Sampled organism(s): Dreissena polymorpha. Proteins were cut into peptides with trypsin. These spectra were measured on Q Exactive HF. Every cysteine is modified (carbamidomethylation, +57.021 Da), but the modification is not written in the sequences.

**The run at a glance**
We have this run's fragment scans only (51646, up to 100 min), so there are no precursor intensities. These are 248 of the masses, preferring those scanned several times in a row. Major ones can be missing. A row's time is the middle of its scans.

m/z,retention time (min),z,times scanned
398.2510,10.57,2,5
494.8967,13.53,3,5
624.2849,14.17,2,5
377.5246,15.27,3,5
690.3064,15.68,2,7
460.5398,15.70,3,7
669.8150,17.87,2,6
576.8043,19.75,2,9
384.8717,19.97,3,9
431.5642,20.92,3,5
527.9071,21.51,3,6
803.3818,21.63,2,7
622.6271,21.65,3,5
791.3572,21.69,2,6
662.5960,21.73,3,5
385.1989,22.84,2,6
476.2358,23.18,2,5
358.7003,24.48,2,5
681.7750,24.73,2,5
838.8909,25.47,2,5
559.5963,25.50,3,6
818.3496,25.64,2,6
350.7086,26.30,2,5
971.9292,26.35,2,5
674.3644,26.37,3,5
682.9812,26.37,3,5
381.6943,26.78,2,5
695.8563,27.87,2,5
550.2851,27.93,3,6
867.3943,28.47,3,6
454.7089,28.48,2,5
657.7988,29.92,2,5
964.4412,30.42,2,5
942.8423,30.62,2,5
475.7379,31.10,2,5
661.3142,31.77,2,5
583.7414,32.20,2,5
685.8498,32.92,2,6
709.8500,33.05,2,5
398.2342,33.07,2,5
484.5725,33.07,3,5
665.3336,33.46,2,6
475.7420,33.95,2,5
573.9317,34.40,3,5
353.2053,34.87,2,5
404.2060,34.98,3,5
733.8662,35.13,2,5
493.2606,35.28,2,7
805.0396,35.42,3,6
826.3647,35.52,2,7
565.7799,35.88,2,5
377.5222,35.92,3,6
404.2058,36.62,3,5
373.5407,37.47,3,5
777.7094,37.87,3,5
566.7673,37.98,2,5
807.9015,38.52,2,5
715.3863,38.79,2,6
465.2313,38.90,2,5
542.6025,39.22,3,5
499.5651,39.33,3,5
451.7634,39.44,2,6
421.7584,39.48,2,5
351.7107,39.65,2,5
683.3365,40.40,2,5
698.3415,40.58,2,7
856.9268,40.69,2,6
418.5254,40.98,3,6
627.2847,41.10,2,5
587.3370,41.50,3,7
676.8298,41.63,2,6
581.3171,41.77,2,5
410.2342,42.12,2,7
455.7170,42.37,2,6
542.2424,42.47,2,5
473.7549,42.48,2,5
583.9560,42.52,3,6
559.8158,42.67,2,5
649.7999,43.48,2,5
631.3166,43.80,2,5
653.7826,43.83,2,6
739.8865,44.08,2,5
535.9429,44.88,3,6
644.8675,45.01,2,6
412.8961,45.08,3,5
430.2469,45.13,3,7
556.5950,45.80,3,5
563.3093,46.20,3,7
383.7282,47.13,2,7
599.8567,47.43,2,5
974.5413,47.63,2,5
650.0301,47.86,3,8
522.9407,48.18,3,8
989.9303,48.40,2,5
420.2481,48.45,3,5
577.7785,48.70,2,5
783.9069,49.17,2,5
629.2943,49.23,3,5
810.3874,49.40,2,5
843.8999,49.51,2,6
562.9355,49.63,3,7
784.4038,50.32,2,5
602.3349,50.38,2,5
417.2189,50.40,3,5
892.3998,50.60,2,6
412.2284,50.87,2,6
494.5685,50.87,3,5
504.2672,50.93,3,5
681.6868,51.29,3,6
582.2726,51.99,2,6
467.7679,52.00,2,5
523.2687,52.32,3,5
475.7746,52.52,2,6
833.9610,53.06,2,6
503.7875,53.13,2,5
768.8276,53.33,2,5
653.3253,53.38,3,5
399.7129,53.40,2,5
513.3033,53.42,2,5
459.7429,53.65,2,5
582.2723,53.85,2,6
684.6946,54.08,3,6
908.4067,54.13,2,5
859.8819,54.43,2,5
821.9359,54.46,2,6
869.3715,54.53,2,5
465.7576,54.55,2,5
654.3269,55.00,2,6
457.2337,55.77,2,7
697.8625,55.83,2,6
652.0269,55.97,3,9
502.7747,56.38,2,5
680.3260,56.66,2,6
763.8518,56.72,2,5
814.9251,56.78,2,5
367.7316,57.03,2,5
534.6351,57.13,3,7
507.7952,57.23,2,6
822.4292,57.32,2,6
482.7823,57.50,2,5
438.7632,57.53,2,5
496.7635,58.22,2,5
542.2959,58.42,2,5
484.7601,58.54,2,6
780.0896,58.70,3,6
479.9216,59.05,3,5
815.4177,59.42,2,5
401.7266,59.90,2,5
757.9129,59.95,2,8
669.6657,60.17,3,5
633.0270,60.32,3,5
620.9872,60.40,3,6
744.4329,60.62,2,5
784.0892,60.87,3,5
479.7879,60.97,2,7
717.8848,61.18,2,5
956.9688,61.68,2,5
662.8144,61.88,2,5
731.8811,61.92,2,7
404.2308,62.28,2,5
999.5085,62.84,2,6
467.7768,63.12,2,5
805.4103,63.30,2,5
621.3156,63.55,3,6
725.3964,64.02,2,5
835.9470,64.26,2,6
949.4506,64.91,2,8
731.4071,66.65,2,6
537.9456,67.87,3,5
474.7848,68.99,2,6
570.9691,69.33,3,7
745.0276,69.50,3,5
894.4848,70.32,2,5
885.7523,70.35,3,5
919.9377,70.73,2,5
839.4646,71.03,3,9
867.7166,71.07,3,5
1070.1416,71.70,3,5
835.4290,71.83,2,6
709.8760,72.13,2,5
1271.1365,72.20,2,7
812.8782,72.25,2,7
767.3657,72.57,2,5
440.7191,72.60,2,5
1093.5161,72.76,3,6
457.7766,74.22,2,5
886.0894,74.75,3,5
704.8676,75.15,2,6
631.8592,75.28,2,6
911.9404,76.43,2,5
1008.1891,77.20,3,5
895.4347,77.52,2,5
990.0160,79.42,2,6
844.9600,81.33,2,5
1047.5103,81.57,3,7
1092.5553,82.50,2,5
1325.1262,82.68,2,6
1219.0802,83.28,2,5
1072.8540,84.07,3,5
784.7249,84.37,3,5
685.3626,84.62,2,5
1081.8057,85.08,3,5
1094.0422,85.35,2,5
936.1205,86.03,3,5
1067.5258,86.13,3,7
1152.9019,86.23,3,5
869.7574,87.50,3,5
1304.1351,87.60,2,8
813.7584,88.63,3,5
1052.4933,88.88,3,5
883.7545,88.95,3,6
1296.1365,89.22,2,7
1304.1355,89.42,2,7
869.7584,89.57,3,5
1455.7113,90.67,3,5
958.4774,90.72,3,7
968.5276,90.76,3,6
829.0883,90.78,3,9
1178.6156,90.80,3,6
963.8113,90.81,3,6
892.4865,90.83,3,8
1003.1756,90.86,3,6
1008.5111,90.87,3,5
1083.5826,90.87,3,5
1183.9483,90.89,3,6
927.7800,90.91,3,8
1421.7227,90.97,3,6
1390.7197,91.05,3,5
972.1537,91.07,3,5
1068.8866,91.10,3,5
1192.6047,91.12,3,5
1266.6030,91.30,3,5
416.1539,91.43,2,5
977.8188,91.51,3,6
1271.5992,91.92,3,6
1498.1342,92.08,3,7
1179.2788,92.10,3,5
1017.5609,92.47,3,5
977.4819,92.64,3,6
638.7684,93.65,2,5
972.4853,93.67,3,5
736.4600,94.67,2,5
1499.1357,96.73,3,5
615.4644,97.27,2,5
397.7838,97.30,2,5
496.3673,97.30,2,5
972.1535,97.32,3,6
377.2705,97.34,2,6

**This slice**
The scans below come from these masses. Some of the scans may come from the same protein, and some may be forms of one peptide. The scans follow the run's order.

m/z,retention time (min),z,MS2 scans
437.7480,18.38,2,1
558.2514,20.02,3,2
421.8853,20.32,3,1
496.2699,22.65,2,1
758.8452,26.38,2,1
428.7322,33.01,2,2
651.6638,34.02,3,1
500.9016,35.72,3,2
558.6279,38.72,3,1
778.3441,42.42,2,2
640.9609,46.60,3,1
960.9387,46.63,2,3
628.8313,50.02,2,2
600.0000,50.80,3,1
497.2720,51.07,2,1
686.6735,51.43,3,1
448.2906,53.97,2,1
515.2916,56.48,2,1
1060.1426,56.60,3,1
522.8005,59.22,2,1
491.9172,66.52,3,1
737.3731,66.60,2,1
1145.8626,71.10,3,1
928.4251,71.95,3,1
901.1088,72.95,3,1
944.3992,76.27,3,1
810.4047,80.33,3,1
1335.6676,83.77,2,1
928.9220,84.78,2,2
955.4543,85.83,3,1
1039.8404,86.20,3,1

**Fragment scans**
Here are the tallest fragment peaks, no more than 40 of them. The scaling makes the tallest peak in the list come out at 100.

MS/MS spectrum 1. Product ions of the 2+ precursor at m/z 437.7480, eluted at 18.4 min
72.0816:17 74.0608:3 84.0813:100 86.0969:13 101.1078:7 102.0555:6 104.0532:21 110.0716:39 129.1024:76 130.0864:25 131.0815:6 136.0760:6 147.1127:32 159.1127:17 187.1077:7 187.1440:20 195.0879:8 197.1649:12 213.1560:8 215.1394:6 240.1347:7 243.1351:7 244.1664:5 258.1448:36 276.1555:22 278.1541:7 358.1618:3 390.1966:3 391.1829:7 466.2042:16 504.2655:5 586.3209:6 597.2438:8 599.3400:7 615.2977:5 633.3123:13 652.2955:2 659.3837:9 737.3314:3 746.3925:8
Interpreted peaks: 147.1127 is y1 +K, 276.1555 is y2 +E, 391.1829 is y3 +D, 504.2655 is y4 +I, 633.3123 is y5 +E, 746.3925 is y6 +I, 599.3400 is b5, 129.1024 is y1-H2O, 130.0864 is y1-NH3, 258.1448 is y2-H2O, 615.2977 is y5-H2O, 101.1078 is a1, 358.1618 is internal-EID, 84.0813 is imm(K-NH3), 86.0969 is imm(L/I), 102.0555 is imm(E)
Candidates: {"KIEIDEK": "99%"}
From: Uncharacterized protein (DPMN_039920, A0A9D4HUH7)

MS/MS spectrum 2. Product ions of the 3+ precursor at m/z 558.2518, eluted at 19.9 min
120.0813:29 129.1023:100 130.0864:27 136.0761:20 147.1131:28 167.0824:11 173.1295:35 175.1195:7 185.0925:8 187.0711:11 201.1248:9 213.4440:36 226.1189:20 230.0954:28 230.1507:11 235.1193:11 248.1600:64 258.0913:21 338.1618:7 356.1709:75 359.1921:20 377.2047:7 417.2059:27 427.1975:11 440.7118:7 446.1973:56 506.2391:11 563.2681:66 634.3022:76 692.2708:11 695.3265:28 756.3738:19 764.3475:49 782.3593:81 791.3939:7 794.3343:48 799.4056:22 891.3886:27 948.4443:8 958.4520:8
Interpreted peaks: 147.1131 is y1 +K, 248.1600 is y2 +T, 377.2047 is y3 +E, 506.2391 is y4 +E, 563.2681 is y5 +G, 634.3022 is y6 +A, 794.3343 is y7 +C, 891.3886 is y8 +P, 446.1973 is y8(2+), 356.1709 is b3 +FAH, 695.3265 is b7, 782.3593 is b8 +S, 129.1023 is y1-H2O, 130.0864 is y1-NH3, 230.1507 is y2-H2O, 359.1921 is y3-H2O, 338.1618 is b3-H2O, 764.3475 is b8-H2O, 167.0824 is internal-SP-H2O, 185.0925 is internal-SP, 187.0711 is internal-GE, 226.1189 is internal-PQ, 230.0954 is internal-PC-CO, 235.1193 is internal-HP, 258.0913 is internal-PC, 120.0813 is imm(F)
Candidates: {"FAHPQGGSPCAGEETK": "99%"}
From: Uncharacterized protein (DPMN_089093, A0A9D4KVR5)

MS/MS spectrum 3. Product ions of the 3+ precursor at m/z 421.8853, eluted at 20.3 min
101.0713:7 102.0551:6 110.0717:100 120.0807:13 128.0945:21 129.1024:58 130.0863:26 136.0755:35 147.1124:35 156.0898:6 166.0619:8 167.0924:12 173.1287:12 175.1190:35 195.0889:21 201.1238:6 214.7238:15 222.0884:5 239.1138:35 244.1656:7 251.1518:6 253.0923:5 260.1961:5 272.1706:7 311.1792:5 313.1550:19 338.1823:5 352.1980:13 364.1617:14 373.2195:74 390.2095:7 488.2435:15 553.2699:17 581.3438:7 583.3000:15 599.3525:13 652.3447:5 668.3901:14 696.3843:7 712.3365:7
Interpreted peaks: 175.1190 is y1 +R, 373.2195 is y3 +PT, 488.2435 is y4 +D, 313.1550 is y5(2+) +H, 712.3365 is y6 +S, 239.1138 is b2 +TH, 352.1980 is b3 +L, 173.1287 is internal-LS-CO, 201.1238 is internal-LS, 251.1518 is internal-HL, 253.0923 is internal-HD, 338.1823 is internal-HLS, 110.0717 is imm(H)
Candidates: {"THLSLSHDPTR": "99%"}
From: C-1-tetrahydrofolate synthase, cytoplasmic (DPMN_089028, A0A9D4KVM2)

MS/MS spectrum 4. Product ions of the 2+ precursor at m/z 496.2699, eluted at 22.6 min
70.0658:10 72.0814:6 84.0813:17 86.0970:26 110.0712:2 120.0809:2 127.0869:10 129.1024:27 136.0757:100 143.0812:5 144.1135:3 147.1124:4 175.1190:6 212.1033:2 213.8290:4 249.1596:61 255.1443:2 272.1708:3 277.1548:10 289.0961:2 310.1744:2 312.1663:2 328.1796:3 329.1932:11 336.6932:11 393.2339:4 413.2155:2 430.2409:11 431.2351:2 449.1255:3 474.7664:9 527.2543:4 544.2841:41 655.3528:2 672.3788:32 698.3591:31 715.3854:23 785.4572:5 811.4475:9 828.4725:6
Interpreted peaks: 175.1190 is y1 +R, 272.1708 is y2 +P, 329.1932 is y3 +G, 430.2409 is y4 +T, 544.2841 is y5 +N, 672.3788 is y6 +K, 336.6932 is y6(2+), 785.4572 is y7 +L, 393.2339 is y7(2+), 255.1443 is y2-NH3, 312.1663 is y3-NH3, 413.2155 is y4-NH3, 527.2543 is y5-NH3, 655.3528 is y6-NH3, 328.1796 is y6-NH3(2+), 70.0658 is imm(P), 84.0813 is imm(K-NH3), 86.0970 is imm(L/I), 136.0757 is imm(Y)
Candidates: {"[Carbamyl]-YLKNTGPR": "50%", "YLK[Carbamyl]NTGPR": "35%"}
Localization is not certain.
From: ADF-H domain-containing protein (DPMN_093834, A0A9D4R1D6)

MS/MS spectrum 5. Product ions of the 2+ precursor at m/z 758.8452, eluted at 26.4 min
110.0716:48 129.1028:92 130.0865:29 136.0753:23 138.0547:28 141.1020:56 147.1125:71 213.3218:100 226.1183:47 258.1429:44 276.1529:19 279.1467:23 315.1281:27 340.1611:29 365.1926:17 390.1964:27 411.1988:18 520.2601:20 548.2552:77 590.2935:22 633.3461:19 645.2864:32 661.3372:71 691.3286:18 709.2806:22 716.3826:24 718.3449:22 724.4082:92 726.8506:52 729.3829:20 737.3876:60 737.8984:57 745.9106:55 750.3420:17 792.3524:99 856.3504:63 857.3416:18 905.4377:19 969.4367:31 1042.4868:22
Interpreted peaks: 147.1125 is y1 +K, 276.1529 is y2 +E, 390.1964 is y3 +N, 709.2806 is y6 +GM[Oxidation]D, 856.3504 is y7 +F, 969.4367 is y8 +I, 411.1988 is b4, 548.2552 is b5 +H, 661.3372 is b6 +I, 129.1028 is y1-H2O, 130.0865 is y1-NH3, 258.1429 is y2-H2O, 645.2864 is y6-CH4SO, 792.3524 is y7-CH4SO, 905.4377 is y8-CH4SO, 1042.4868 is y9-CH4SO, 279.1467 is b3-H2O, 141.1020 is a2, 520.2601 is a5, 633.3461 is a6, 726.8506 is p-CH4SO(2+), 750.3420 is p-NH3(2+), 340.1611 is internal-PQN, 365.1926 is internal-NHI, 110.0716 is imm(H)
Candidates: {"APQNHIFGM[Oxidation]DNEK": "99%"}
From: VWFD domain-containing protein (DPMN_105036, A0A9D4H8U5)

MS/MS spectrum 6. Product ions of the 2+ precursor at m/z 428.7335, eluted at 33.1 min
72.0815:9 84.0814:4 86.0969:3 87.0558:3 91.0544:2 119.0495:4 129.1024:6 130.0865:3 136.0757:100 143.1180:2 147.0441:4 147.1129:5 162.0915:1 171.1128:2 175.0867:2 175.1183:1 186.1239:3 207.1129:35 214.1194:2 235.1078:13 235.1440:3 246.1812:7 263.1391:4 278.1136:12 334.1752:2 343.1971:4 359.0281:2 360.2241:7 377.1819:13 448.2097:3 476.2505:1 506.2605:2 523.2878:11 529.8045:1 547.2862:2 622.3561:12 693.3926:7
Interpreted peaks: 147.1129 is y1 +K, 246.1812 is y2 +V, 360.2241 is y3 +N, 523.2878 is y4 +Y, 622.3561 is y5 +V, 693.3926 is y6 +A, 235.1078 is b2 +YA, 334.1752 is b3 +V, 129.1024 is y1-H2O, 130.0865 is y1-NH3, 343.1971 is y3-NH3, 506.2605 is y4-NH3, 207.1129 is a2, 143.1180 is internal-AV-CO, 171.1128 is internal-AV, 186.1239 is internal-NV-CO, 214.1194 is internal-NV, 235.1440 is internal-VY-CO, 263.1391 is internal-VY, 278.1136 is internal-YN, 377.1819 is internal-VYN, 476.2505 is internal-VYNV, 72.0815 is imm(V), 84.0814 is imm(K-NH3), 87.0558 is imm(N), 136.0757 is imm(Y)
Candidates: {"YAVYNVK": "99%"}
From: ADF-H domain-containing protein (DPMN_093834, A0A9D4R1D6)

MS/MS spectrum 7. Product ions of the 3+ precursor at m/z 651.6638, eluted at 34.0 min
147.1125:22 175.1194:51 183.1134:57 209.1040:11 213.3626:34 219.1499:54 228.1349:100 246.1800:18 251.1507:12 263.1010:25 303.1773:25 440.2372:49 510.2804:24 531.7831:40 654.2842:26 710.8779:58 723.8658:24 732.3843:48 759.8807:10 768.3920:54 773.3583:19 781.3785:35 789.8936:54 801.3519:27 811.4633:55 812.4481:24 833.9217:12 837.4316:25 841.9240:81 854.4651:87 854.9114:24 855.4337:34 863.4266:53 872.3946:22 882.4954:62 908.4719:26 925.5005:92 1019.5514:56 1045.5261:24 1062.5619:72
Interpreted peaks: 175.1194 is y1 +R, 303.1773 is y2 +Q, 440.2372 is y3 +H, 854.4651 is y7, 925.5005 is y8 +A, 1062.5619 is y9 +H, 531.7831 is y9(2+), 732.3843 is y13(2+), 789.8936 is y14(2+) +D, 863.4266 is y15(2+) +F, 228.1349 is b3 +GAV, 837.4316 is y7-NH3, 908.4719 is y8-NH3, 1045.5261 is y9-NH3, 723.8658 is y13-NH3(2+), 781.3785 is y14-NH3(2+), 854.9114 is y15-NH3(2+), 209.1040 is internal-HA, 251.1507 is internal-LH, 263.1010 is internal-FD
Candidates: {"GAVFDSSNLHAGSVK[Carbamyl]HQR": "85%"}
From: VWFD domain-containing protein (DPMN_105036, A0A9D4H8U5)

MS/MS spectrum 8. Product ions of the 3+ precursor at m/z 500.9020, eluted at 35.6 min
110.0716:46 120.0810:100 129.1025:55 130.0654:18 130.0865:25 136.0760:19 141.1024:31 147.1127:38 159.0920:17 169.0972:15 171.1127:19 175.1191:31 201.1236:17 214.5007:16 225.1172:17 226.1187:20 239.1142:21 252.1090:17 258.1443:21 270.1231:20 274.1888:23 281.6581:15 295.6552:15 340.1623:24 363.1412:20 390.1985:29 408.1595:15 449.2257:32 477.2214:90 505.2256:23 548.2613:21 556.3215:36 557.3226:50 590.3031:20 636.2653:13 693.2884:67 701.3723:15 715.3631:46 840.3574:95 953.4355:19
Against scan 5, the neutral mass is about 15.99 Da lighter. Shared peaks include scan 5's b5, y1 and y3. Shifted by that mass: scan 5's y6 to 693.2884, y7 to 840.3574, y8 to 953.4355.
Interpreted peaks: 147.1127 is y1 +K, 390.1985 is y3 +NE, 505.2256 is y4 +D, 636.2653 is y5 +M, 693.2884 is y6 +G, 840.3574 is y7 +F, 953.4355 is y8 +I, 477.2214 is y8(2+), 169.0972 is b2 +AP, 548.2613 is b5 +QNH, 129.1025 is y1-H2O, 130.0865 is y1-NH3, 258.1443 is y2-H2O, 141.1024 is a2, 226.1187 is internal-PQ, 252.1090 is internal-NH, 340.1623 is internal-PQN, 590.3031 is internal-PQNHI, 110.0716 is imm(H), 120.0810 is imm(F)
Candidates: {"APQNHIFGMDNEK": "99%"}
From: VWFD domain-containing protein (DPMN_105036, A0A9D4H8U5)

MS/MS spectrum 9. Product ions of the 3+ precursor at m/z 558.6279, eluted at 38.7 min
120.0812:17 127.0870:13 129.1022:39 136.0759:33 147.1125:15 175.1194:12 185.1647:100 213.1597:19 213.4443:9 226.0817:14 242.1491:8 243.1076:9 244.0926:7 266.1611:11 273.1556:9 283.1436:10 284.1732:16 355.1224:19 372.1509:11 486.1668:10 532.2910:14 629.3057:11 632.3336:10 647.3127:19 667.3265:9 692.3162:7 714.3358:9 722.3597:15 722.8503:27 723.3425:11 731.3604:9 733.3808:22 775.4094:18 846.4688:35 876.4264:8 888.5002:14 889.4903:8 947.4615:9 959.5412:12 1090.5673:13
Interpreted peaks: 147.1125 is y1 +K, 284.1732 is y2 +H, 532.2910 is y4 +TF, 647.3127 is y5 +D, 775.4094 is y6 +K, 888.5002 is y7 +L, 959.5412 is y8 +A, 1090.5673 is y9 +M, 667.3265 is y11(2+) +NE, 731.3604 is y12(2+) +Q, 213.1597 is b2 +VI, 129.1022 is y1-H2O, 266.1611 is y2-H2O, 629.3057 is y5-H2O, 722.3597 is y12-H2O(2+), 722.8503 is y12-NH3(2+), 185.1647 is a2, 226.0817 is internal-NE-H2O, 242.1491 is internal-IQ, 243.1076 is internal-QN, 244.0926 is internal-NE, 372.1509 is internal-QNE, 120.0812 is imm(F)
Candidates: {"VIQNEMALKDTFHK": "99%"}
From: Uncharacterized protein (DPMN_039920, A0A9D4HUH7)

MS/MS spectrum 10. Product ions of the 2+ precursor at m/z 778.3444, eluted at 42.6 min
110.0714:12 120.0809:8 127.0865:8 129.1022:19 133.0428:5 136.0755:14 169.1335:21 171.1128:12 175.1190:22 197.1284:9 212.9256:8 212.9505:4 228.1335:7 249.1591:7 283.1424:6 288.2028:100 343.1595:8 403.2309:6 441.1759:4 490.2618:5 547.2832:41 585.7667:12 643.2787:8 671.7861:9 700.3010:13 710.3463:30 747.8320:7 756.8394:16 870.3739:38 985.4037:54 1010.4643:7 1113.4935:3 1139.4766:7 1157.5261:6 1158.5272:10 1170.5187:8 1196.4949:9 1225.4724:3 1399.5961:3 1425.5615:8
Interpreted peaks: nothing assigned
Candidates: unidentified

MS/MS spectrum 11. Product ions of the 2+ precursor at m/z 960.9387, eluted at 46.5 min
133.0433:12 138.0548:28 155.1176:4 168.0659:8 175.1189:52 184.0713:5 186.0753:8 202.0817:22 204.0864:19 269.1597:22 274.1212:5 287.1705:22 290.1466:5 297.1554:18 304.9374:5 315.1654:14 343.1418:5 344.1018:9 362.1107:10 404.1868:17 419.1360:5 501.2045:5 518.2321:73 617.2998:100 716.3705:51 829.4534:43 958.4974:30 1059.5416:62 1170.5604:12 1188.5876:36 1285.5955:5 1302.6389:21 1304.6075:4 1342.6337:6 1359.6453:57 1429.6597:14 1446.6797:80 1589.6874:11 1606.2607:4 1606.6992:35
Interpreted peaks: 175.1189 is y1 +R, 290.1466 is y2 +D, 404.1868 is y3 +N, 518.2321 is y4 +N, 617.2998 is y5 +V, 716.3705 is y6 +V, 829.4534 is y7 +L, 958.4974 is y8 +E, 1059.5416 is y9 +T, 1188.5876 is y10 +E, 1302.6389 is y11 +N, 1359.6453 is y12 +G, 1446.6797 is y13 +S, 1606.6992 is y14 +C, 202.0817 is b3 +GGS, 315.1654 is b4 +L, 501.2045 is y4-NH3, 1170.5604 is y10-H2O, 1285.5955 is y11-NH3, 1342.6337 is y12-NH3, 1429.6597 is y13-NH3, 1589.6874 is y14-NH3, 184.0713 is b3-H2O, 297.1554 is b4-H2O, 287.1705 is a4, 274.1212 is internal-LC, 419.1360 is internal-CSGN, 133.0433 is imm(C(cam))
Candidates: {"GGSLCSGNETELVVNNDR": "99%"}
From: Uncharacterized protein (DPMN_089093, A0A9D4KVR5)

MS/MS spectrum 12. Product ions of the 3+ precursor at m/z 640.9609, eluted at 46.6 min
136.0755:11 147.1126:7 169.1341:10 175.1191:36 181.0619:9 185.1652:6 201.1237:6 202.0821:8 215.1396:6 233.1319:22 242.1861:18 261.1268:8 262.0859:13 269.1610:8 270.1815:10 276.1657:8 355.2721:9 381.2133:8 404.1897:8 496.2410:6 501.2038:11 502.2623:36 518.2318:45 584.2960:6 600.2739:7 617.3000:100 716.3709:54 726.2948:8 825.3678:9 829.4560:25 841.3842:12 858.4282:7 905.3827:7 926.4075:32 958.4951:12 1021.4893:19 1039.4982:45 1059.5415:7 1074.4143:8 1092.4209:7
The same neutral mass as scan 11, in a different charge state and at about the same time. The peaks in common include that scan's y1, y3, y4, y5, y6, y7, y8 and y9.
Interpreted peaks: 175.1191 is y1 +R, 404.1897 is y3 +ND, 518.2318 is y4 +N, 617.3000 is y5 +V, 716.3709 is y6 +V, 829.4560 is y7 +L, 958.4951 is y8 +E, 1059.5415 is y9 +T, 202.0821 is b3 +GGS, 1092.4209 is b11, 501.2038 is y4-NH3, 600.2739 is y5-NH3, 1074.4143 is b11-H2O, 201.1237 is internal-SL
Candidates: {"GGSLCSGNETELVVNNDR": "99%"}
From: Uncharacterized protein (DPMN_089093, A0A9D4KVR5)
Apparently also in the isolation window: IKITVDDDSFK, 2+, precursor 640.84. Ions: 147.1126 is y1, 242.1861 is b2, 355.2721 is b3, 381.2133 is y3, 496.2410 is y4, 726.2948 is y6, 825.3678 is y7, 926.4075 is y8, 1039.4982 is y9

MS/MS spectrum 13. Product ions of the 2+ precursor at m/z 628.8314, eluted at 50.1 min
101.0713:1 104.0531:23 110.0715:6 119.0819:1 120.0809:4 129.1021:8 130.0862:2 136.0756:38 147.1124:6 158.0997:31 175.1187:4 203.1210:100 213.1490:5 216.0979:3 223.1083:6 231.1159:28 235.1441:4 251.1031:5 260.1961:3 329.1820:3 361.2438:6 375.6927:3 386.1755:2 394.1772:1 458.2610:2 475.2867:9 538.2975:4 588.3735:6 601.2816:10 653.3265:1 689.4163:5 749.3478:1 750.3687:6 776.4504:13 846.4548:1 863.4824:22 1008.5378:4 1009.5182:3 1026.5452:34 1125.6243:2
Interpreted peaks: 147.1124 is y1 +K, 260.1961 is y2 +L, 361.2438 is y3 +T, 475.2867 is y4 +N, 588.3735 is y5 +L, 689.4163 is y6 +T, 776.4504 is y7 +S, 863.4824 is y8 +S, 1026.5452 is y9 +Y, 231.1159 is b2 +MV, 394.1772 is b3 +Y, 129.1021 is y1-H2O, 130.0862 is y1-NH3, 458.2610 is y4-NH3, 846.4548 is y8-NH3, 1008.5378 is y9-H2O, 1009.5182 is y9-NH3, 203.1210 is a2, 216.0979 is internal-NT, 223.1083 is internal-YS-CO, 251.1031 is internal-YS, 329.1820 is internal-TLN, 104.0531 is imm(M), 136.0756 is imm(Y)
Candidates: {"MVYSSTLNTLK": "99%"}
From: ADF-H domain-containing protein (DPMN_093834, A0A9D4R1D6)

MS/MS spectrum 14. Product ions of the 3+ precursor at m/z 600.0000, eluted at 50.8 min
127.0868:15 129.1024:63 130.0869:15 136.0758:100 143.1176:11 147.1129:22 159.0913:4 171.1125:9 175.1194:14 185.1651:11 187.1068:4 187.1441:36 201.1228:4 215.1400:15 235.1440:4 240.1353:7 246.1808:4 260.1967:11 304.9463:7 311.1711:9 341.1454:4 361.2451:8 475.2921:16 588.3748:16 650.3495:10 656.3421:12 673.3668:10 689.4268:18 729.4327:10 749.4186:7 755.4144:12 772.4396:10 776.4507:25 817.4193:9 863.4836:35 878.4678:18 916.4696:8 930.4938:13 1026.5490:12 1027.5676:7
Interpreted peaks: 147.1129 is y1 +K, 260.1967 is y2 +L, 361.2451 is y3 +T, 475.2921 is y4 +N, 588.3748 is y5 +L, 689.4268 is y6 +T, 776.4507 is y7 +S, 863.4836 is y8 +S, 1026.5490 is y9 +Y, 673.3668 is b5, 772.4396 is b6 +V, 129.1024 is y1-H2O, 130.0869 is y1-NH3, 656.3421 is b5-NH3, 755.4144 is b6-NH3, 187.1441 is internal-TL-CO, 215.1400 is internal-TL, 136.0758 is imm(Y)
Candidates: {"IKEK[Carbamyl]MVYSSTLNTLK": "45%", "IK[Carbamyl]EKMVYSSTLNTLK": "40%"}
Localization is not certain.
From: ADF-H domain-containing protein (DPMN_093834, A0A9D4R1D6)

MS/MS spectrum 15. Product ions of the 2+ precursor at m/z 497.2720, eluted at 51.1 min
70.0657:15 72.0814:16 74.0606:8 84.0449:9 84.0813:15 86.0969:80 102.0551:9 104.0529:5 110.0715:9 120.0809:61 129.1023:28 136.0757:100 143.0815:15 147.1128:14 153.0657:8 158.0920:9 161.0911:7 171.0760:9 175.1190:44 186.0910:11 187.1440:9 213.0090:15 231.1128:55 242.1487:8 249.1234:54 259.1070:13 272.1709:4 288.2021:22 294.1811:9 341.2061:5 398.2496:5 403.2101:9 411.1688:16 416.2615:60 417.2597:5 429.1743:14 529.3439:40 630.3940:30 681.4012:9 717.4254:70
Interpreted peaks: 175.1190 is y1 +R, 288.2021 is y2 +L, 416.2615 is y3 +Q, 529.3439 is y4 +I, 630.3940 is y5 +T, 717.4254 is y6 +S, 158.0920 is y1-NH3, 398.2496 is y3-H2O, 259.1070 is b2-H2O, 102.0551 is a1, 249.1234 is a2, 242.1487 is internal-IQ, 74.0606 is imm(T), 84.0449 is imm(E-H2O), 86.0969 is imm(L/I), 120.0809 is imm(F)
Candidates: {"EFSTIQLR": "99%"}
From: C-1-tetrahydrofolate synthase, cytoplasmic (DPMN_089028, A0A9D4KVM2)

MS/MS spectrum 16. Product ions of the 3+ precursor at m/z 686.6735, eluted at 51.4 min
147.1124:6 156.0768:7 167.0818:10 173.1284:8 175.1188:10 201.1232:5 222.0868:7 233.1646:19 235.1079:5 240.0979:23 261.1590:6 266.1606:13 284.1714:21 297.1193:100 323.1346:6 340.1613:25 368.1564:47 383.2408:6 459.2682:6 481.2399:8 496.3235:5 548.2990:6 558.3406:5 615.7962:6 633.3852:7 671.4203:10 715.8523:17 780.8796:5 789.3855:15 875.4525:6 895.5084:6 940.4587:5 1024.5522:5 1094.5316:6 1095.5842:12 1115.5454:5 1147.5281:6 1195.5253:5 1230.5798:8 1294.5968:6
Interpreted peaks: 147.1124 is y1 +K, 284.1714 is y2 +H, 383.2408 is y3 +V, 496.3235 is y4 +L, 633.3852 is y5 +H, 1115.5454 is y9, 1230.5798 is y10 +D, 615.7962 is y10(2+), 715.8523 is y12(2+) +SL, 789.3855 is y13(2+) +F, 240.0979 is b2 +[Gln->pyro-Glu]-QQ, 297.1193 is b3 +G, 368.1564 is b4 +A, 481.2399 is b5 +L, 266.1606 is y2-H2O, 780.8796 is y13-NH3(2+), 222.0868 is b2-H2O, 340.1613 is a4, 173.1284 is internal-SL-CO, 201.1232 is internal-SL, 233.1646 is internal-LF-CO, 235.1079 is internal-FS, 261.1590 is internal-LF
Candidates: {"[Gln->pyro-Glu]-QQGALFSLDACNHHLVHK": "99%"}
From: Uncharacterized protein (DPMN_089093, A0A9D4KVR5)

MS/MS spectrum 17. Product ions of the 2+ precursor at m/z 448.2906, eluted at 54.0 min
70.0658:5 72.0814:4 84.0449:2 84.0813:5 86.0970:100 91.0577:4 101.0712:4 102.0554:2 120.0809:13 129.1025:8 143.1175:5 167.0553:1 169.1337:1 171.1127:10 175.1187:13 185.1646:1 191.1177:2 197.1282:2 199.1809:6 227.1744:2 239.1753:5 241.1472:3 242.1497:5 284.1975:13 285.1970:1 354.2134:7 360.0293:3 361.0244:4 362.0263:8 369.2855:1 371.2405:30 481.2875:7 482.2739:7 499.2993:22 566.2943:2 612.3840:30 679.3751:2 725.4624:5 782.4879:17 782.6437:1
Interpreted peaks: 175.1187 is y1 +R, 371.2405 is y3 +PV, 499.2993 is y4 +Q, 612.3840 is y5 +L, 725.4624 is y6 +L, 782.4879 is y7 +G, 171.1127 is b2 +LG, 284.1975 is b3 +L, 354.2134 is y3-NH3, 481.2875 is y4-H2O, 482.2739 is y4-NH3, 143.1175 is a2, 169.1337 is internal-PV-CO, 197.1282 is internal-PV, 199.1809 is internal-LL-CO, 227.1744 is internal-LL, 242.1497 is internal-LQ, 70.0658 is imm(P), 72.0814 is imm(V), 84.0449 is imm(Q-NH3), 86.0970 is imm(L/I), 101.0712 is imm(Q)
Candidates: {"LGLLQPVR": "99%"}
From: Ig-like domain-containing protein (DPMN_072950, A0A9D4BY98)

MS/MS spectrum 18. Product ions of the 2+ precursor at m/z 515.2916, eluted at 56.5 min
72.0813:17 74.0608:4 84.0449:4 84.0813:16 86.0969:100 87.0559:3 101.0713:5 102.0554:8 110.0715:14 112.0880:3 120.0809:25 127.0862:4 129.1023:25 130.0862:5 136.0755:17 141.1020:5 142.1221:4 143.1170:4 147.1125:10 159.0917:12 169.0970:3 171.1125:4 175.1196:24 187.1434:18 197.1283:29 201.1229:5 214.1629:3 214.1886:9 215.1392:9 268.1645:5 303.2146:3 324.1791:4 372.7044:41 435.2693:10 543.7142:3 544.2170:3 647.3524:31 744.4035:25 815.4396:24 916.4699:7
Interpreted peaks: 175.1196 is y1 +R, 435.2693 is y3 +FI, 647.3524 is y5 +PD, 324.1791 is y5(2+), 744.4035 is y6 +P, 372.7044 is y6(2+), 815.4396 is y7 +A, 215.1392 is b2 +IT, 197.1283 is b2-H2O, 268.1645 is b3-H2O, 187.1434 is a2, 141.1020 is internal-AP-CO, 169.0970 is internal-AP, 74.0608 is imm(T), 86.0969 is imm(L/I), 112.0880 is imm(R-NH3), 120.0809 is imm(F)
Candidates: {"ITAPPDFIR": "98%"}
From: Ig-like domain-containing protein (DPMN_072950, A0A9D4BY98)

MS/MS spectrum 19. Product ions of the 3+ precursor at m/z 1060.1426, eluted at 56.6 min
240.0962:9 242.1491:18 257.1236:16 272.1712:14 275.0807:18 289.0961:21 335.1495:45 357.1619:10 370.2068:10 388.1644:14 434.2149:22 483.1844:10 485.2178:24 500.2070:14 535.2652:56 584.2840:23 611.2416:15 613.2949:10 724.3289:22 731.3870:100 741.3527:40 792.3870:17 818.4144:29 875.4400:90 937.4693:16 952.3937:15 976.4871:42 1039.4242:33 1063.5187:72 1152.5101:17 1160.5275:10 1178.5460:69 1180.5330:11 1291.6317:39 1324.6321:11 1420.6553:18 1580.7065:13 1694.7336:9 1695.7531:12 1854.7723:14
Interpreted peaks: 335.1495 is y2 +CR, 434.2149 is y3 +V, 535.2652 is y4 +T, 731.3870 is y6 +PV, 818.4144 is y7 +S, 875.4400 is y8 +G, 976.4871 is y9 +T, 1063.5187 is y10 +S, 1178.5460 is y11 +D, 1291.6317 is y12 +L, 1580.7065 is y14 +CE, 1694.7336 is y15 +N, 1854.7723 is y16 +C, 242.1491 is b2 +LQ, 370.2068 is b3 +Q, 741.3527 is b6 +QNE, 937.4693 is b8 +PV, 1324.6321 is b11 +CQV, 1160.5275 is y11-H2O, 724.3289 is b6-NH3, 257.1236 is internal-QQ, 275.0807 is internal-CN, 289.0961 is internal-CQ, 388.1644 is internal-VCQ, 485.2178 is internal-PVCQ, 500.2070 is internal-QQNE, 584.2840 is internal-PVCQV
Candidates: {"LQQQNEPVCQVCNCELDSTGSPVTVCR": "99%"}
From: VWFD domain-containing protein (DPMN_105036, A0A9D4H8U5)

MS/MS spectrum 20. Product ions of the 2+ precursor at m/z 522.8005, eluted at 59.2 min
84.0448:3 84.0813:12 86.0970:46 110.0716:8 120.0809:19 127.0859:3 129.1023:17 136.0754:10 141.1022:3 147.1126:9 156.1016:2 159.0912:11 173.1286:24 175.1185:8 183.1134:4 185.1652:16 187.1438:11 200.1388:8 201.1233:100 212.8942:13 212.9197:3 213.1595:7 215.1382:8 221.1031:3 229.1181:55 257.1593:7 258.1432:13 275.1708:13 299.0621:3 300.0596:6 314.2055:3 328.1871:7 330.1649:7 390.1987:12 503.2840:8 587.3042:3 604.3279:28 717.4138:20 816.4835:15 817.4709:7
Interpreted peaks: 147.1126 is y1 +K, 275.1708 is y2 +Q, 390.1987 is y3 +D, 503.2840 is y4 +L, 604.3279 is y5 +T, 717.4138 is y6 +I, 816.4835 is y7 +V, 229.1181 is b2 +DI, 328.1871 is b3 +V, 129.1023 is y1-H2O, 257.1593 is y2-H2O, 258.1432 is y2-NH3, 587.3042 is y5-NH3, 201.1233 is a2, 185.1652 is internal-IV-CO, 187.1438 is internal-IT-CO, 213.1595 is internal-IV, 215.1382 is internal-IT, 314.2055 is internal-VIT, 330.1649 is internal-TLD, 84.0448 is imm(Q-NH3), 84.0813 is imm(K-NH3), 86.0970 is imm(L/I)
Candidates: {"DIVITLDQK": "99%"}
From: VWFD domain-containing protein (DPMN_105036, A0A9D4H8U5)

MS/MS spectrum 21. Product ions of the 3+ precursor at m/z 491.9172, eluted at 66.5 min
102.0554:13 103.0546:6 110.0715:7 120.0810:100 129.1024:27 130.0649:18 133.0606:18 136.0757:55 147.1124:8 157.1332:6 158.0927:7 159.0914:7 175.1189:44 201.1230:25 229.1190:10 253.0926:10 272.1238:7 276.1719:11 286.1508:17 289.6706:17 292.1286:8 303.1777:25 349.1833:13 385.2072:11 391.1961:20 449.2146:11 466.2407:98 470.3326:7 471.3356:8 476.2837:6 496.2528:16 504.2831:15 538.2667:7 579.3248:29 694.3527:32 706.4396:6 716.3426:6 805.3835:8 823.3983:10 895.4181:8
Interpreted peaks: 175.1189 is y1 +R, 303.1777 is y2 +Q, 466.2407 is y3 +Y, 579.3248 is y4 +I, 694.3527 is y5 +D, 823.3983 is y6 +E, 276.1719 is b2 +FK, 391.1961 is b3 +D, 504.2831 is b4 +I, 895.4181 is b7 +FED, 158.0927 is y1-NH3, 286.1508 is y2-NH3, 449.2146 is y3-NH3, 805.3835 is y6-H2O, 476.2837 is a4, 201.1230 is internal-DI-CO, 229.1190 is internal-DI, 292.1286 is internal-YQ, 102.0554 is imm(E), 120.0810 is imm(F), 136.0757 is imm(Y)
Candidates: {"FKDIFEDIYQR": "99%"}
From: Isocitrate dehydrogenase [NADP] (DPMN_020982, A0A9D4NM55)

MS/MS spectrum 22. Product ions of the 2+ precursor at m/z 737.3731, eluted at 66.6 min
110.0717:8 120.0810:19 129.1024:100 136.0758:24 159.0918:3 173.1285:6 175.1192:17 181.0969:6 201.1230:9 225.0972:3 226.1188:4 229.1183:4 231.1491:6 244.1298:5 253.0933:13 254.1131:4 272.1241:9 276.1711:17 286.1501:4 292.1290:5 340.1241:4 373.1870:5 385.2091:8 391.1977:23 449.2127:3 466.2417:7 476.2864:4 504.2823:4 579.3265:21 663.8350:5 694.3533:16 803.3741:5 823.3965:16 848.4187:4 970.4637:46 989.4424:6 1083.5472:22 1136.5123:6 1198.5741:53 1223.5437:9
Same neutral mass as scan 21, in a different charge state and at about the same time. The peaks in common include that scan's b2, b3, b4, y1, y3, y4, y5 and y6.
Interpreted peaks: 175.1192 is y1 +R, 466.2417 is y3 +YQ, 579.3265 is y4 +I, 694.3533 is y5 +D, 823.3965 is y6 +E, 970.4637 is y7 +F, 1083.5472 is y8 +I, 1198.5741 is y9 +D, 663.8350 is y10(2+) +K, 276.1711 is b2 +FK, 391.1977 is b3 +D, 504.2823 is b4 +I, 286.1501 is y2-NH3, 449.2127 is y3-NH3, 373.1870 is b3-H2O, 476.2864 is a4, 201.1230 is internal-DI-CO, 229.1183 is internal-DI, 244.1298 is internal-KD, 292.1290 is internal-YQ, 120.0810 is imm(F), 136.0758 is imm(Y)
Candidates: {"FKDIFEDIYQR": "99%"}
From: Isocitrate dehydrogenase [NADP] (DPMN_020982, A0A9D4NM55)

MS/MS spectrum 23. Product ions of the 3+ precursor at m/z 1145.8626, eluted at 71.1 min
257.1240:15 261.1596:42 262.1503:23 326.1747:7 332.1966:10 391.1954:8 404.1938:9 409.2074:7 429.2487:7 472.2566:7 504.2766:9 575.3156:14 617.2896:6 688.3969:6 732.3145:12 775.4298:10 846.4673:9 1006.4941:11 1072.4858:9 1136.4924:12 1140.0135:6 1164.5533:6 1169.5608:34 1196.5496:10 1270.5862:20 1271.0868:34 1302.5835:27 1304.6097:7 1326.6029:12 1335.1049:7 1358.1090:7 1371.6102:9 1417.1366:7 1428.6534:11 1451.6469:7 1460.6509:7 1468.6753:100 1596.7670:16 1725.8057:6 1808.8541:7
Interpreted peaks: 262.1503 is y2 +SR, 391.1954 is y3 +E, 504.2766 is y4 +L, 575.3156 is y5 +A, 688.3969 is y6 +L, 775.4298 is y7 +S, 846.4673 is y8 +A, 1006.4941 is y9 +C, 1169.5608 is y10 +Y, 1371.6102 is y12 +SD, 1468.6753 is y13 +P, 1596.7670 is y14 +K, 1725.8057 is y15 +E, 1140.0135 is y19(2+), 1196.5496 is y20(2+) +L, 1302.5835 is y22(2+) +PD, 261.1596 is b2 +LF, 332.1966 is b3 +A, 1451.6469 is y13-NH3, 1808.8541 is y16-CH4SO, 1270.5862 is y22-CH4SO(2+), 1358.1090 is y23-H2O(2+), 257.1240 is internal-AGQ, 404.1938 is internal-FAGQ, 617.2896 is internal-PDLYQ, 732.3145 is internal-PDLYQD, 1271.0868 is y22-CH4SO(2+) isotope
Candidates: {"LFAGQSVEPDLYQDM[Oxidation]EKPSDYCASLALESR": "99%"}
From: VWFD domain-containing protein (DPMN_105036, A0A9D4H8U5)

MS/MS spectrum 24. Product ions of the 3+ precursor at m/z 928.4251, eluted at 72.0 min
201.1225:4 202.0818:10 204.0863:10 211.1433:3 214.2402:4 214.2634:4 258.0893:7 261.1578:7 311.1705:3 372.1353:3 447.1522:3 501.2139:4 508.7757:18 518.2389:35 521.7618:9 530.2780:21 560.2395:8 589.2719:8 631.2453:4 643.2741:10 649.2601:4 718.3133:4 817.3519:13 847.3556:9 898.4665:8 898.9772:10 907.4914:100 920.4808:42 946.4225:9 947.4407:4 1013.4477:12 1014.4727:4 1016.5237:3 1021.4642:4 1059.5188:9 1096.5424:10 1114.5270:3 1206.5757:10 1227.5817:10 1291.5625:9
Interpreted peaks: 261.1578 is y2 +NK, 518.2389 is y4 +PC, 589.2719 is y5 +A, 718.3133 is y6 +E, 847.3556 is y7 +E, 946.4225 is y8 +V, 1059.5188 is y9 +I, 1206.5757 is y10 +F, 649.2601 is b7, 817.3519 is b9 +PA, 1114.5270 is b12 +PVT, 501.2139 is y4-NH3, 631.2453 is b7-H2O, 372.1353 is internal-PCN, 560.2395 is internal-PVTM[Oxidation]D
Candidates: {"YGAGGDQPAPVTM[Oxidation]DTVFIVEEAPCNK via the M+1 peak": "90%"}
From: VWFD domain-containing protein (DPMN_105036, A0A9D4H8U5)

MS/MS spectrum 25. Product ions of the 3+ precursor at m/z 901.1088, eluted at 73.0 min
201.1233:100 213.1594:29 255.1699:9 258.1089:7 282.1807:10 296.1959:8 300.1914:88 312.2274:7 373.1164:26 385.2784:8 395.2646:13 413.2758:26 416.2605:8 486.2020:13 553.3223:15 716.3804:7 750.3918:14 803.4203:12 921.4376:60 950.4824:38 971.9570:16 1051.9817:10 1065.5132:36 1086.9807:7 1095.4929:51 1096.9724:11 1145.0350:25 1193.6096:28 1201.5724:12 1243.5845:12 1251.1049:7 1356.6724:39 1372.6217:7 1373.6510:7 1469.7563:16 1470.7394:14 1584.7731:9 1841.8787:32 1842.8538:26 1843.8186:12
Interpreted peaks: 416.2605 is y3 +QLR, 553.3223 is y4 +H, 716.3804 is y5 +Y, 803.4203 is y6 +S, 950.4824 is y7 +F, 1065.5132 is y8 +D, 1193.6096 is y9 +K, 1356.6724 is y10 +Y, 1469.7563 is y11 +I, 1584.7731 is y12 +D, 1841.8787 is y14 +PC, 921.4376 is y14(2+), 971.9570 is y15(2+) +T, 1051.9817 is y16(2+) +C, 1095.4929 is y17(2+) +S, 1145.0350 is y18(2+) +V, 1201.5724 is y19(2+) +L, 1251.1049 is y20(2+) +V, 201.1233 is b2 +TV, 300.1914 is b3 +V, 413.2758 is b4 +L, 1086.9807 is y17-NH3(2+), 282.1807 is b3-H2O, 395.2646 is b4-H2O, 385.2784 is a4, 213.1594 is internal-VL, 312.2274 is internal-VVL, 373.1164 is internal-PCD, 486.2020 is internal-PCDI
Candidates: {"TVVLVSCTPCDIYKDFSYHQLR": "99%"}
From: VWFD domain-containing protein (DPMN_105036, A0A9D4H8U5)

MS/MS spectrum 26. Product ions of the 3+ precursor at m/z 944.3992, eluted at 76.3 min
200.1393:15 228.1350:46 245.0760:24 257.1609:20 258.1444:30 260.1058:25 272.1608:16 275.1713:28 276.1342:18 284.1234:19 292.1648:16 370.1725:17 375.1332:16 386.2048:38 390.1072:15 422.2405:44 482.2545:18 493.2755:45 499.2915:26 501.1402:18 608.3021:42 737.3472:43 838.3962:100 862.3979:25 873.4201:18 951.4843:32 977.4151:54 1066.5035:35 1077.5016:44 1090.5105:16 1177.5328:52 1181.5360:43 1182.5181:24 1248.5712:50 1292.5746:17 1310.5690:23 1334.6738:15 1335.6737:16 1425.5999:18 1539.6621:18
Interpreted peaks: 275.1713 is y2 +QK, 422.2405 is y3 +F, 493.2755 is y4 +A, 608.3021 is y5 +D, 737.3472 is y6 +E, 838.3962 is y7 +T, 951.4843 is y8 +L, 1066.5035 is y9 +D, 1181.5360 is y10 +D, 1310.5690 is y11 +E, 1425.5999 is y12 +D, 1539.6621 is y13 +N, 272.1608 is b3 +SAL, 386.2048 is b4 +N, 499.2915 is b5 +I, 873.4201 is b8 +DCV, 257.1609 is y2-H2O, 258.1444 is y2-NH3, 1292.5746 is y11-H2O, 482.2545 is b5-NH3, 200.1393 is internal-LN-CO, 228.1350 is internal-LN, 245.0760 is internal-DE, 260.1058 is internal-CV, 276.1342 is internal-FQ, 375.1332 is internal-DCV, 390.1072 is internal-CND
Candidates: {"SALNIDCVMQCNDEDDLTEDAFQK": "99%"}
From: ADF-H domain-containing protein (DPMN_093834, A0A9D4R1D6)

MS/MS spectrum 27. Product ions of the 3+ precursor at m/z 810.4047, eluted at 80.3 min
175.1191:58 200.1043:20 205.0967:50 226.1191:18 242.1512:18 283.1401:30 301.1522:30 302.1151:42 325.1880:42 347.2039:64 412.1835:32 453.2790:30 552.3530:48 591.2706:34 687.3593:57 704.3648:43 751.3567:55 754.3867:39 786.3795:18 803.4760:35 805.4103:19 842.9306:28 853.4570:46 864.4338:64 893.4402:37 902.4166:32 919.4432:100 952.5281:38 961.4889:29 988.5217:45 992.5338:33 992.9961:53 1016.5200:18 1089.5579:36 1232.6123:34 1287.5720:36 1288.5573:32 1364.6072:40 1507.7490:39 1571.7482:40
Interpreted peaks: 175.1191 is y1 +R, 591.2706 is y5, 704.3648 is y6 +I, 805.4103 is y7 +T, 919.4432 is y8 +N, 1089.5579 is y10 +GI, 1364.6072 is y12 +DC, 302.1151 is b2 +DW, 754.3867 is b7, 853.4570 is b8 +V, 952.5281 is b9 +V, 902.4166 is y8-NH3, 893.4402 is y17-H2O(2+), 226.1191 is internal-PGA, 325.1880 is internal-PGAV
Candidates: {"DWVKPGAVVIDCGINTIED[Methyl]ASR": "50%", "DWVKPGAVVIDCGINTIE[Methyl]DASR": "30%", "DWVKPGAVVIDCGINTIEDASR[Methyl]": "10%"}
Localization is not certain.
From: C-1-tetrahydrofolate synthase, cytoplasmic (DPMN_089028, A0A9D4KVM2)

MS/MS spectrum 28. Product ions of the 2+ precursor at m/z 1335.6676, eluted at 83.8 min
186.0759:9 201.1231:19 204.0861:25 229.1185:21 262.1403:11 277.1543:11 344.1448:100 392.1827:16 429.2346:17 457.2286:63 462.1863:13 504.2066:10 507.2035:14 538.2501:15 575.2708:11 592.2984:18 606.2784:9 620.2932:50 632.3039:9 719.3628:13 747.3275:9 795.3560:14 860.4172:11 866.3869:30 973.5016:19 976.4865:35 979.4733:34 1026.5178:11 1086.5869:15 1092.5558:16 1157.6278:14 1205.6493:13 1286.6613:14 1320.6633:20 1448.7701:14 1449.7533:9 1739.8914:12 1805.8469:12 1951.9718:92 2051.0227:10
Interpreted peaks: 262.1403 is y2 +DK, 538.2501 is y4 +FE, 795.3560 is y6 +EQ, 866.3869 is y7 +A, 979.4733 is y8 +L, 1092.5558 is y9 +I, 1205.6493 is y10 +I, 1320.6633 is y11 +D, 1448.7701 is y12 +K, 1739.8914 is y14 +YQ, 1951.9718 is y16 +PD, 976.4865 is y16(2+), 2051.0227 is y17 +V, 229.1185 is b2 +DL, 344.1448 is b3 +D, 457.2286 is b4 +L, 620.2932 is b5 +Y, 719.3628 is b6 +V, 201.1231 is a2, 429.2346 is a4, 592.2984 is a5, 277.1543 is internal-LY, 392.1827 is internal-DLY, 504.2066 is internal-PDYQ, 632.3039 is internal-PDYQK, 747.3275 is internal-PDYQKD
Candidates: {"DLDLYVPDYQKDIILAEQFEDK": "75%"}

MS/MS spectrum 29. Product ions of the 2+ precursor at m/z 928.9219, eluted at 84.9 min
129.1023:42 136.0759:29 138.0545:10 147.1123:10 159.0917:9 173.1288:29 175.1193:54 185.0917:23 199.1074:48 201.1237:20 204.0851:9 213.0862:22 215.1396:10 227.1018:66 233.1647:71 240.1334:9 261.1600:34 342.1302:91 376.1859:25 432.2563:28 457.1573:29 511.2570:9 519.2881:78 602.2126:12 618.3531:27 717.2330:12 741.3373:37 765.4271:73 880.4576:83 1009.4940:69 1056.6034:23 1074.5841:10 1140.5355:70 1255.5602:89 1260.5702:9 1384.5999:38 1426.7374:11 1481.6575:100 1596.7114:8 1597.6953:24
Interpreted peaks: 175.1193 is y1 +R, 432.2563 is y4 +GSL, 519.2881 is y5 +S, 618.3531 is y6 +V, 765.4271 is y7 +F, 880.4576 is y8 +D, 1009.4940 is y9 +E, 1140.5355 is y10 +M, 1255.5602 is y11 +D, 1384.5999 is y12 +E, 1481.6575 is y13 +P, 741.3373 is y13(2+), 261.1600 is b2 +LF, 376.1859 is b3 +D, 233.1647 is a2, 173.1288 is internal-SL-CO, 185.0917 is internal-DP-CO, 199.1074 is internal-PE-CO, 201.1237 is internal-SL, 213.0862 is internal-DP, 227.1018 is internal-PE, 342.1302 is internal-DPE, 457.1573 is internal-DPED, 602.2126 is internal-PEDME
Candidates: {"LFDPEDMEDFVSGSLR": "99%"}
From: Uncharacterized protein (DPMN_178346, A0A9D4EF11)

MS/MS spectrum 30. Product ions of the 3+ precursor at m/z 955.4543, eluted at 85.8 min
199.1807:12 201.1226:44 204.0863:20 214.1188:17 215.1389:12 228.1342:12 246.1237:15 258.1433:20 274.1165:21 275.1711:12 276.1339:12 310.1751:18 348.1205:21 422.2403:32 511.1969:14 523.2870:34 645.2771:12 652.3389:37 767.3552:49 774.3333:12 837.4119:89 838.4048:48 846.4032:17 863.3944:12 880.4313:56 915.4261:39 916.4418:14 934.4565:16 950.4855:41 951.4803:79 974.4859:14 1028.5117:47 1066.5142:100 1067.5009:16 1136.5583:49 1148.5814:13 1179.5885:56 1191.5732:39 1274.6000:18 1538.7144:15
Interpreted peaks: 275.1711 is y2 +QK, 422.2403 is y3 +F, 523.2870 is y4 +T, 652.3389 is y5 +E, 767.3552 is y6 +D, 880.4313 is y7 +I, 951.4803 is y8 +A, 1066.5142 is y9 +D, 1179.5885 is y10 +L, 214.1188 is b2 +NV, 915.4261 is b7, 1028.5117 is b8 +L, 1191.5732 is b9 +Y, 1538.7144 is b12 +TMD, 258.1433 is y2-NH3, 934.4565 is y8-NH3, 1274.6000 is b10-H2O, 276.1339 is internal-FQ, 348.1205 is internal-TMD
Candidates: {"NVK[Carbamyl]TEHYLYTMDFLDAIDETFQK": "90%"}
From: Isocitrate dehydrogenase [NADP] (DPMN_020982, A0A9D4NM55)

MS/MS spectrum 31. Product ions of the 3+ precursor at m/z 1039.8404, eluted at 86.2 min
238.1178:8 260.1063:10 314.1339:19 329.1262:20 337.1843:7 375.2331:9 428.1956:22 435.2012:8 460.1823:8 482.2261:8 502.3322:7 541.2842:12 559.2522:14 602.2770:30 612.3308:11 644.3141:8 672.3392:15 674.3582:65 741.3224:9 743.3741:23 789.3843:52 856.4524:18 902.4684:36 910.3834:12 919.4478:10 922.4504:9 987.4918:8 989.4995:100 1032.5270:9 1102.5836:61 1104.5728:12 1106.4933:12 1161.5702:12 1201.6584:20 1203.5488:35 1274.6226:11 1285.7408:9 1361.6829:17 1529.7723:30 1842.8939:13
Interpreted peaks: nothing assigned
Candidates: none found
Some peaks fit a peptide that may have been co-isolated: MGAEAVLALMDATPDTPACVISLDGNQTVR, 3+, precursor 1039.51. Ions: 260.1063 is b3, 375.2331 is y3, 559.2522 is b6, 672.3392 is b7, 674.3582 is y6, 743.3741 is b8, 789.3843 is y7, 902.4684 is y8, 989.4995 is y9, 1102.5836 is y10, 1201.6584 is y11, 1361.6829 is y12, 1529.7723 is y14, 1842.8939 is y17

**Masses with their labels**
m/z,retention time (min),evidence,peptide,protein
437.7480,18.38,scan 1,KIEIDEK,Uncharacterized protein (A0A9D4HUH7)
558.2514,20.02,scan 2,FAHPQGGSPCAGEETK,Uncharacterized protein (A0A9D4KVR5)
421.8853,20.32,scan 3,THLSLSHDPTR,"C-1-tetrahydrofolate synthase, cytoplasmic (A0A9D4KVM2)"
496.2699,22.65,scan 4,[Carbamyl]-YLKNTGPR (site uncertain),ADF-H domain-containing protein (A0A9D4R1D6)
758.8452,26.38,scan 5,APQNHIFGM[Oxidation]DNEK,VWFD domain-containing protein (A0A9D4H8U5)
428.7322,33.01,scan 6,YAVYNVK,ADF-H domain-containing protein (A0A9D4R1D6)
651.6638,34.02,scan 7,GAVFDSSNLHAGSVK[Carbamyl]HQR,VWFD domain-containing protein (A0A9D4H8U5)
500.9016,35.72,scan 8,APQNHIFGMDNEK,VWFD domain-containing protein (A0A9D4H8U5)
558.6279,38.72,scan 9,VIQNEMALKDTFHK,Uncharacterized protein (A0A9D4HUH7)
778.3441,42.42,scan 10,no label,-
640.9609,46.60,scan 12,GGSLCSGNETELVVNNDR,Uncharacterized protein (A0A9D4KVR5)
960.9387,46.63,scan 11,GGSLCSGNETELVVNNDR,Uncharacterized protein (A0A9D4KVR5)
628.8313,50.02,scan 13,MVYSSTLNTLK,ADF-H domain-containing protein (A0A9D4R1D6)
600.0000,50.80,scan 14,IKEK[Carbamyl]MVYSSTLNTLK (site uncertain),ADF-H domain-containing protein (A0A9D4R1D6)
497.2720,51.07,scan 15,EFSTIQLR,"C-1-tetrahydrofolate synthase, cytoplasmic (A0A9D4KVM2)"
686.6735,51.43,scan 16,[Gln->pyro-Glu]-QQGALFSLDACNHHLVHK,Uncharacterized protein (A0A9D4KVR5)
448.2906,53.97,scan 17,LGLLQPVR,Ig-like domain-containing protein (A0A9D4BY98)
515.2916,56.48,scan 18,ITAPPDFIR,Ig-like domain-containing protein (A0A9D4BY98)
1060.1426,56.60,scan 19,LQQQNEPVCQVCNCELDSTGSPVTVCR,VWFD domain-containing protein (A0A9D4H8U5)
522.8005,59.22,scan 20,DIVITLDQK,VWFD domain-containing protein (A0A9D4H8U5)
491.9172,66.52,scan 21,FKDIFEDIYQR,Isocitrate dehydrogenase [NADP] (A0A9D4NM55)
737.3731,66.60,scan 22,FKDIFEDIYQR,Isocitrate dehydrogenase [NADP] (A0A9D4NM55)
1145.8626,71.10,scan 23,LFAGQSVEPDLYQDM[Oxidation]EKPSDYCASLALESR,VWFD domain-containing protein (A0A9D4H8U5)
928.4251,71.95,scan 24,YGAGGDQPAPVTM[Oxidation]DTVFIVEEAPCNK via the M+1 peak,VWFD domain-containing protein (A0A9D4H8U5)
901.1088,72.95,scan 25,TVVLVSCTPCDIYKDFSYHQLR,VWFD domain-containing protein (A0A9D4H8U5)
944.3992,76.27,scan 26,SALNIDCVMQCNDEDDLTEDAFQK,ADF-H domain-containing protein (A0A9D4R1D6)
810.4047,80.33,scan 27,DWVKPGAVVIDCGINTIED[Methyl]ASR (site uncertain),"C-1-tetrahydrofolate synthase, cytoplasmic (A0A9D4KVM2)"
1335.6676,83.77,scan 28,DLDLYVPDYQKDIILAEQFEDK (uncertain),-
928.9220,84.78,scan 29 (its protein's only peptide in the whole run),LFDPEDMEDFVSGSLR,Uncharacterized protein (A0A9D4EF11) (rests on one peptide)
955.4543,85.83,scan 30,NVK[Carbamyl]TEHYLYTMDFLDAIDETFQK,Isocitrate dehydrogenase [NADP] (A0A9D4NM55)
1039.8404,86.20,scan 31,no label,-

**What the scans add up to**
- Scans 1 and 9: 2 peptides of Uncharacterized protein (DPMN_039920, A0A9D4HUH7). These scans cover residues 21-34 and 66-72 of its 118 residues.
- Scans 2, 11, 12 and 16: 3 peptides of Uncharacterized protein (DPMN_089093, A0A9D4KVR5). These scans cover residues 68-103 and 107-122 of its 150 residues.
- Scans 3, 15 and 27: 3 peptides of C-1-tetrahydrofolate synthase, cytoplasmic (DPMN_089028, A0A9D4KVM2). These scans cover residues 145-166, 409-416 and 788-798 of its 856 residues.
- Scans 4, 6, 13, 14 and 26: 5 peptides of ADF-H domain-containing protein (DPMN_093834, A0A9D4R1D6). These scans cover residues 57-71 and 90-128 of its 132 residues.
- Scans 5, 7, 8, 19, 20, 23, 24 and 25: 7 peptides of VWFD domain-containing protein (DPMN_105036, A0A9D4H8U5). These scans cover residues 1617-1642, 1650-1658, 1733-1754, 1779-1839 and 1849-1875 of its 1910 residues.
- Scans 17 and 18: 2 peptides of Ig-like domain-containing protein (DPMN_072950, A0A9D4BY98). These scans cover residues 322-329 and 336-344 of its 823 residues.
- Scans 21, 22 and 30: 2 peptides of Isocitrate dehydrogenase [NADP] (DPMN_020982, A0A9D4NM55). These scans cover residues 260-270 and 422-444 of its 448 residues.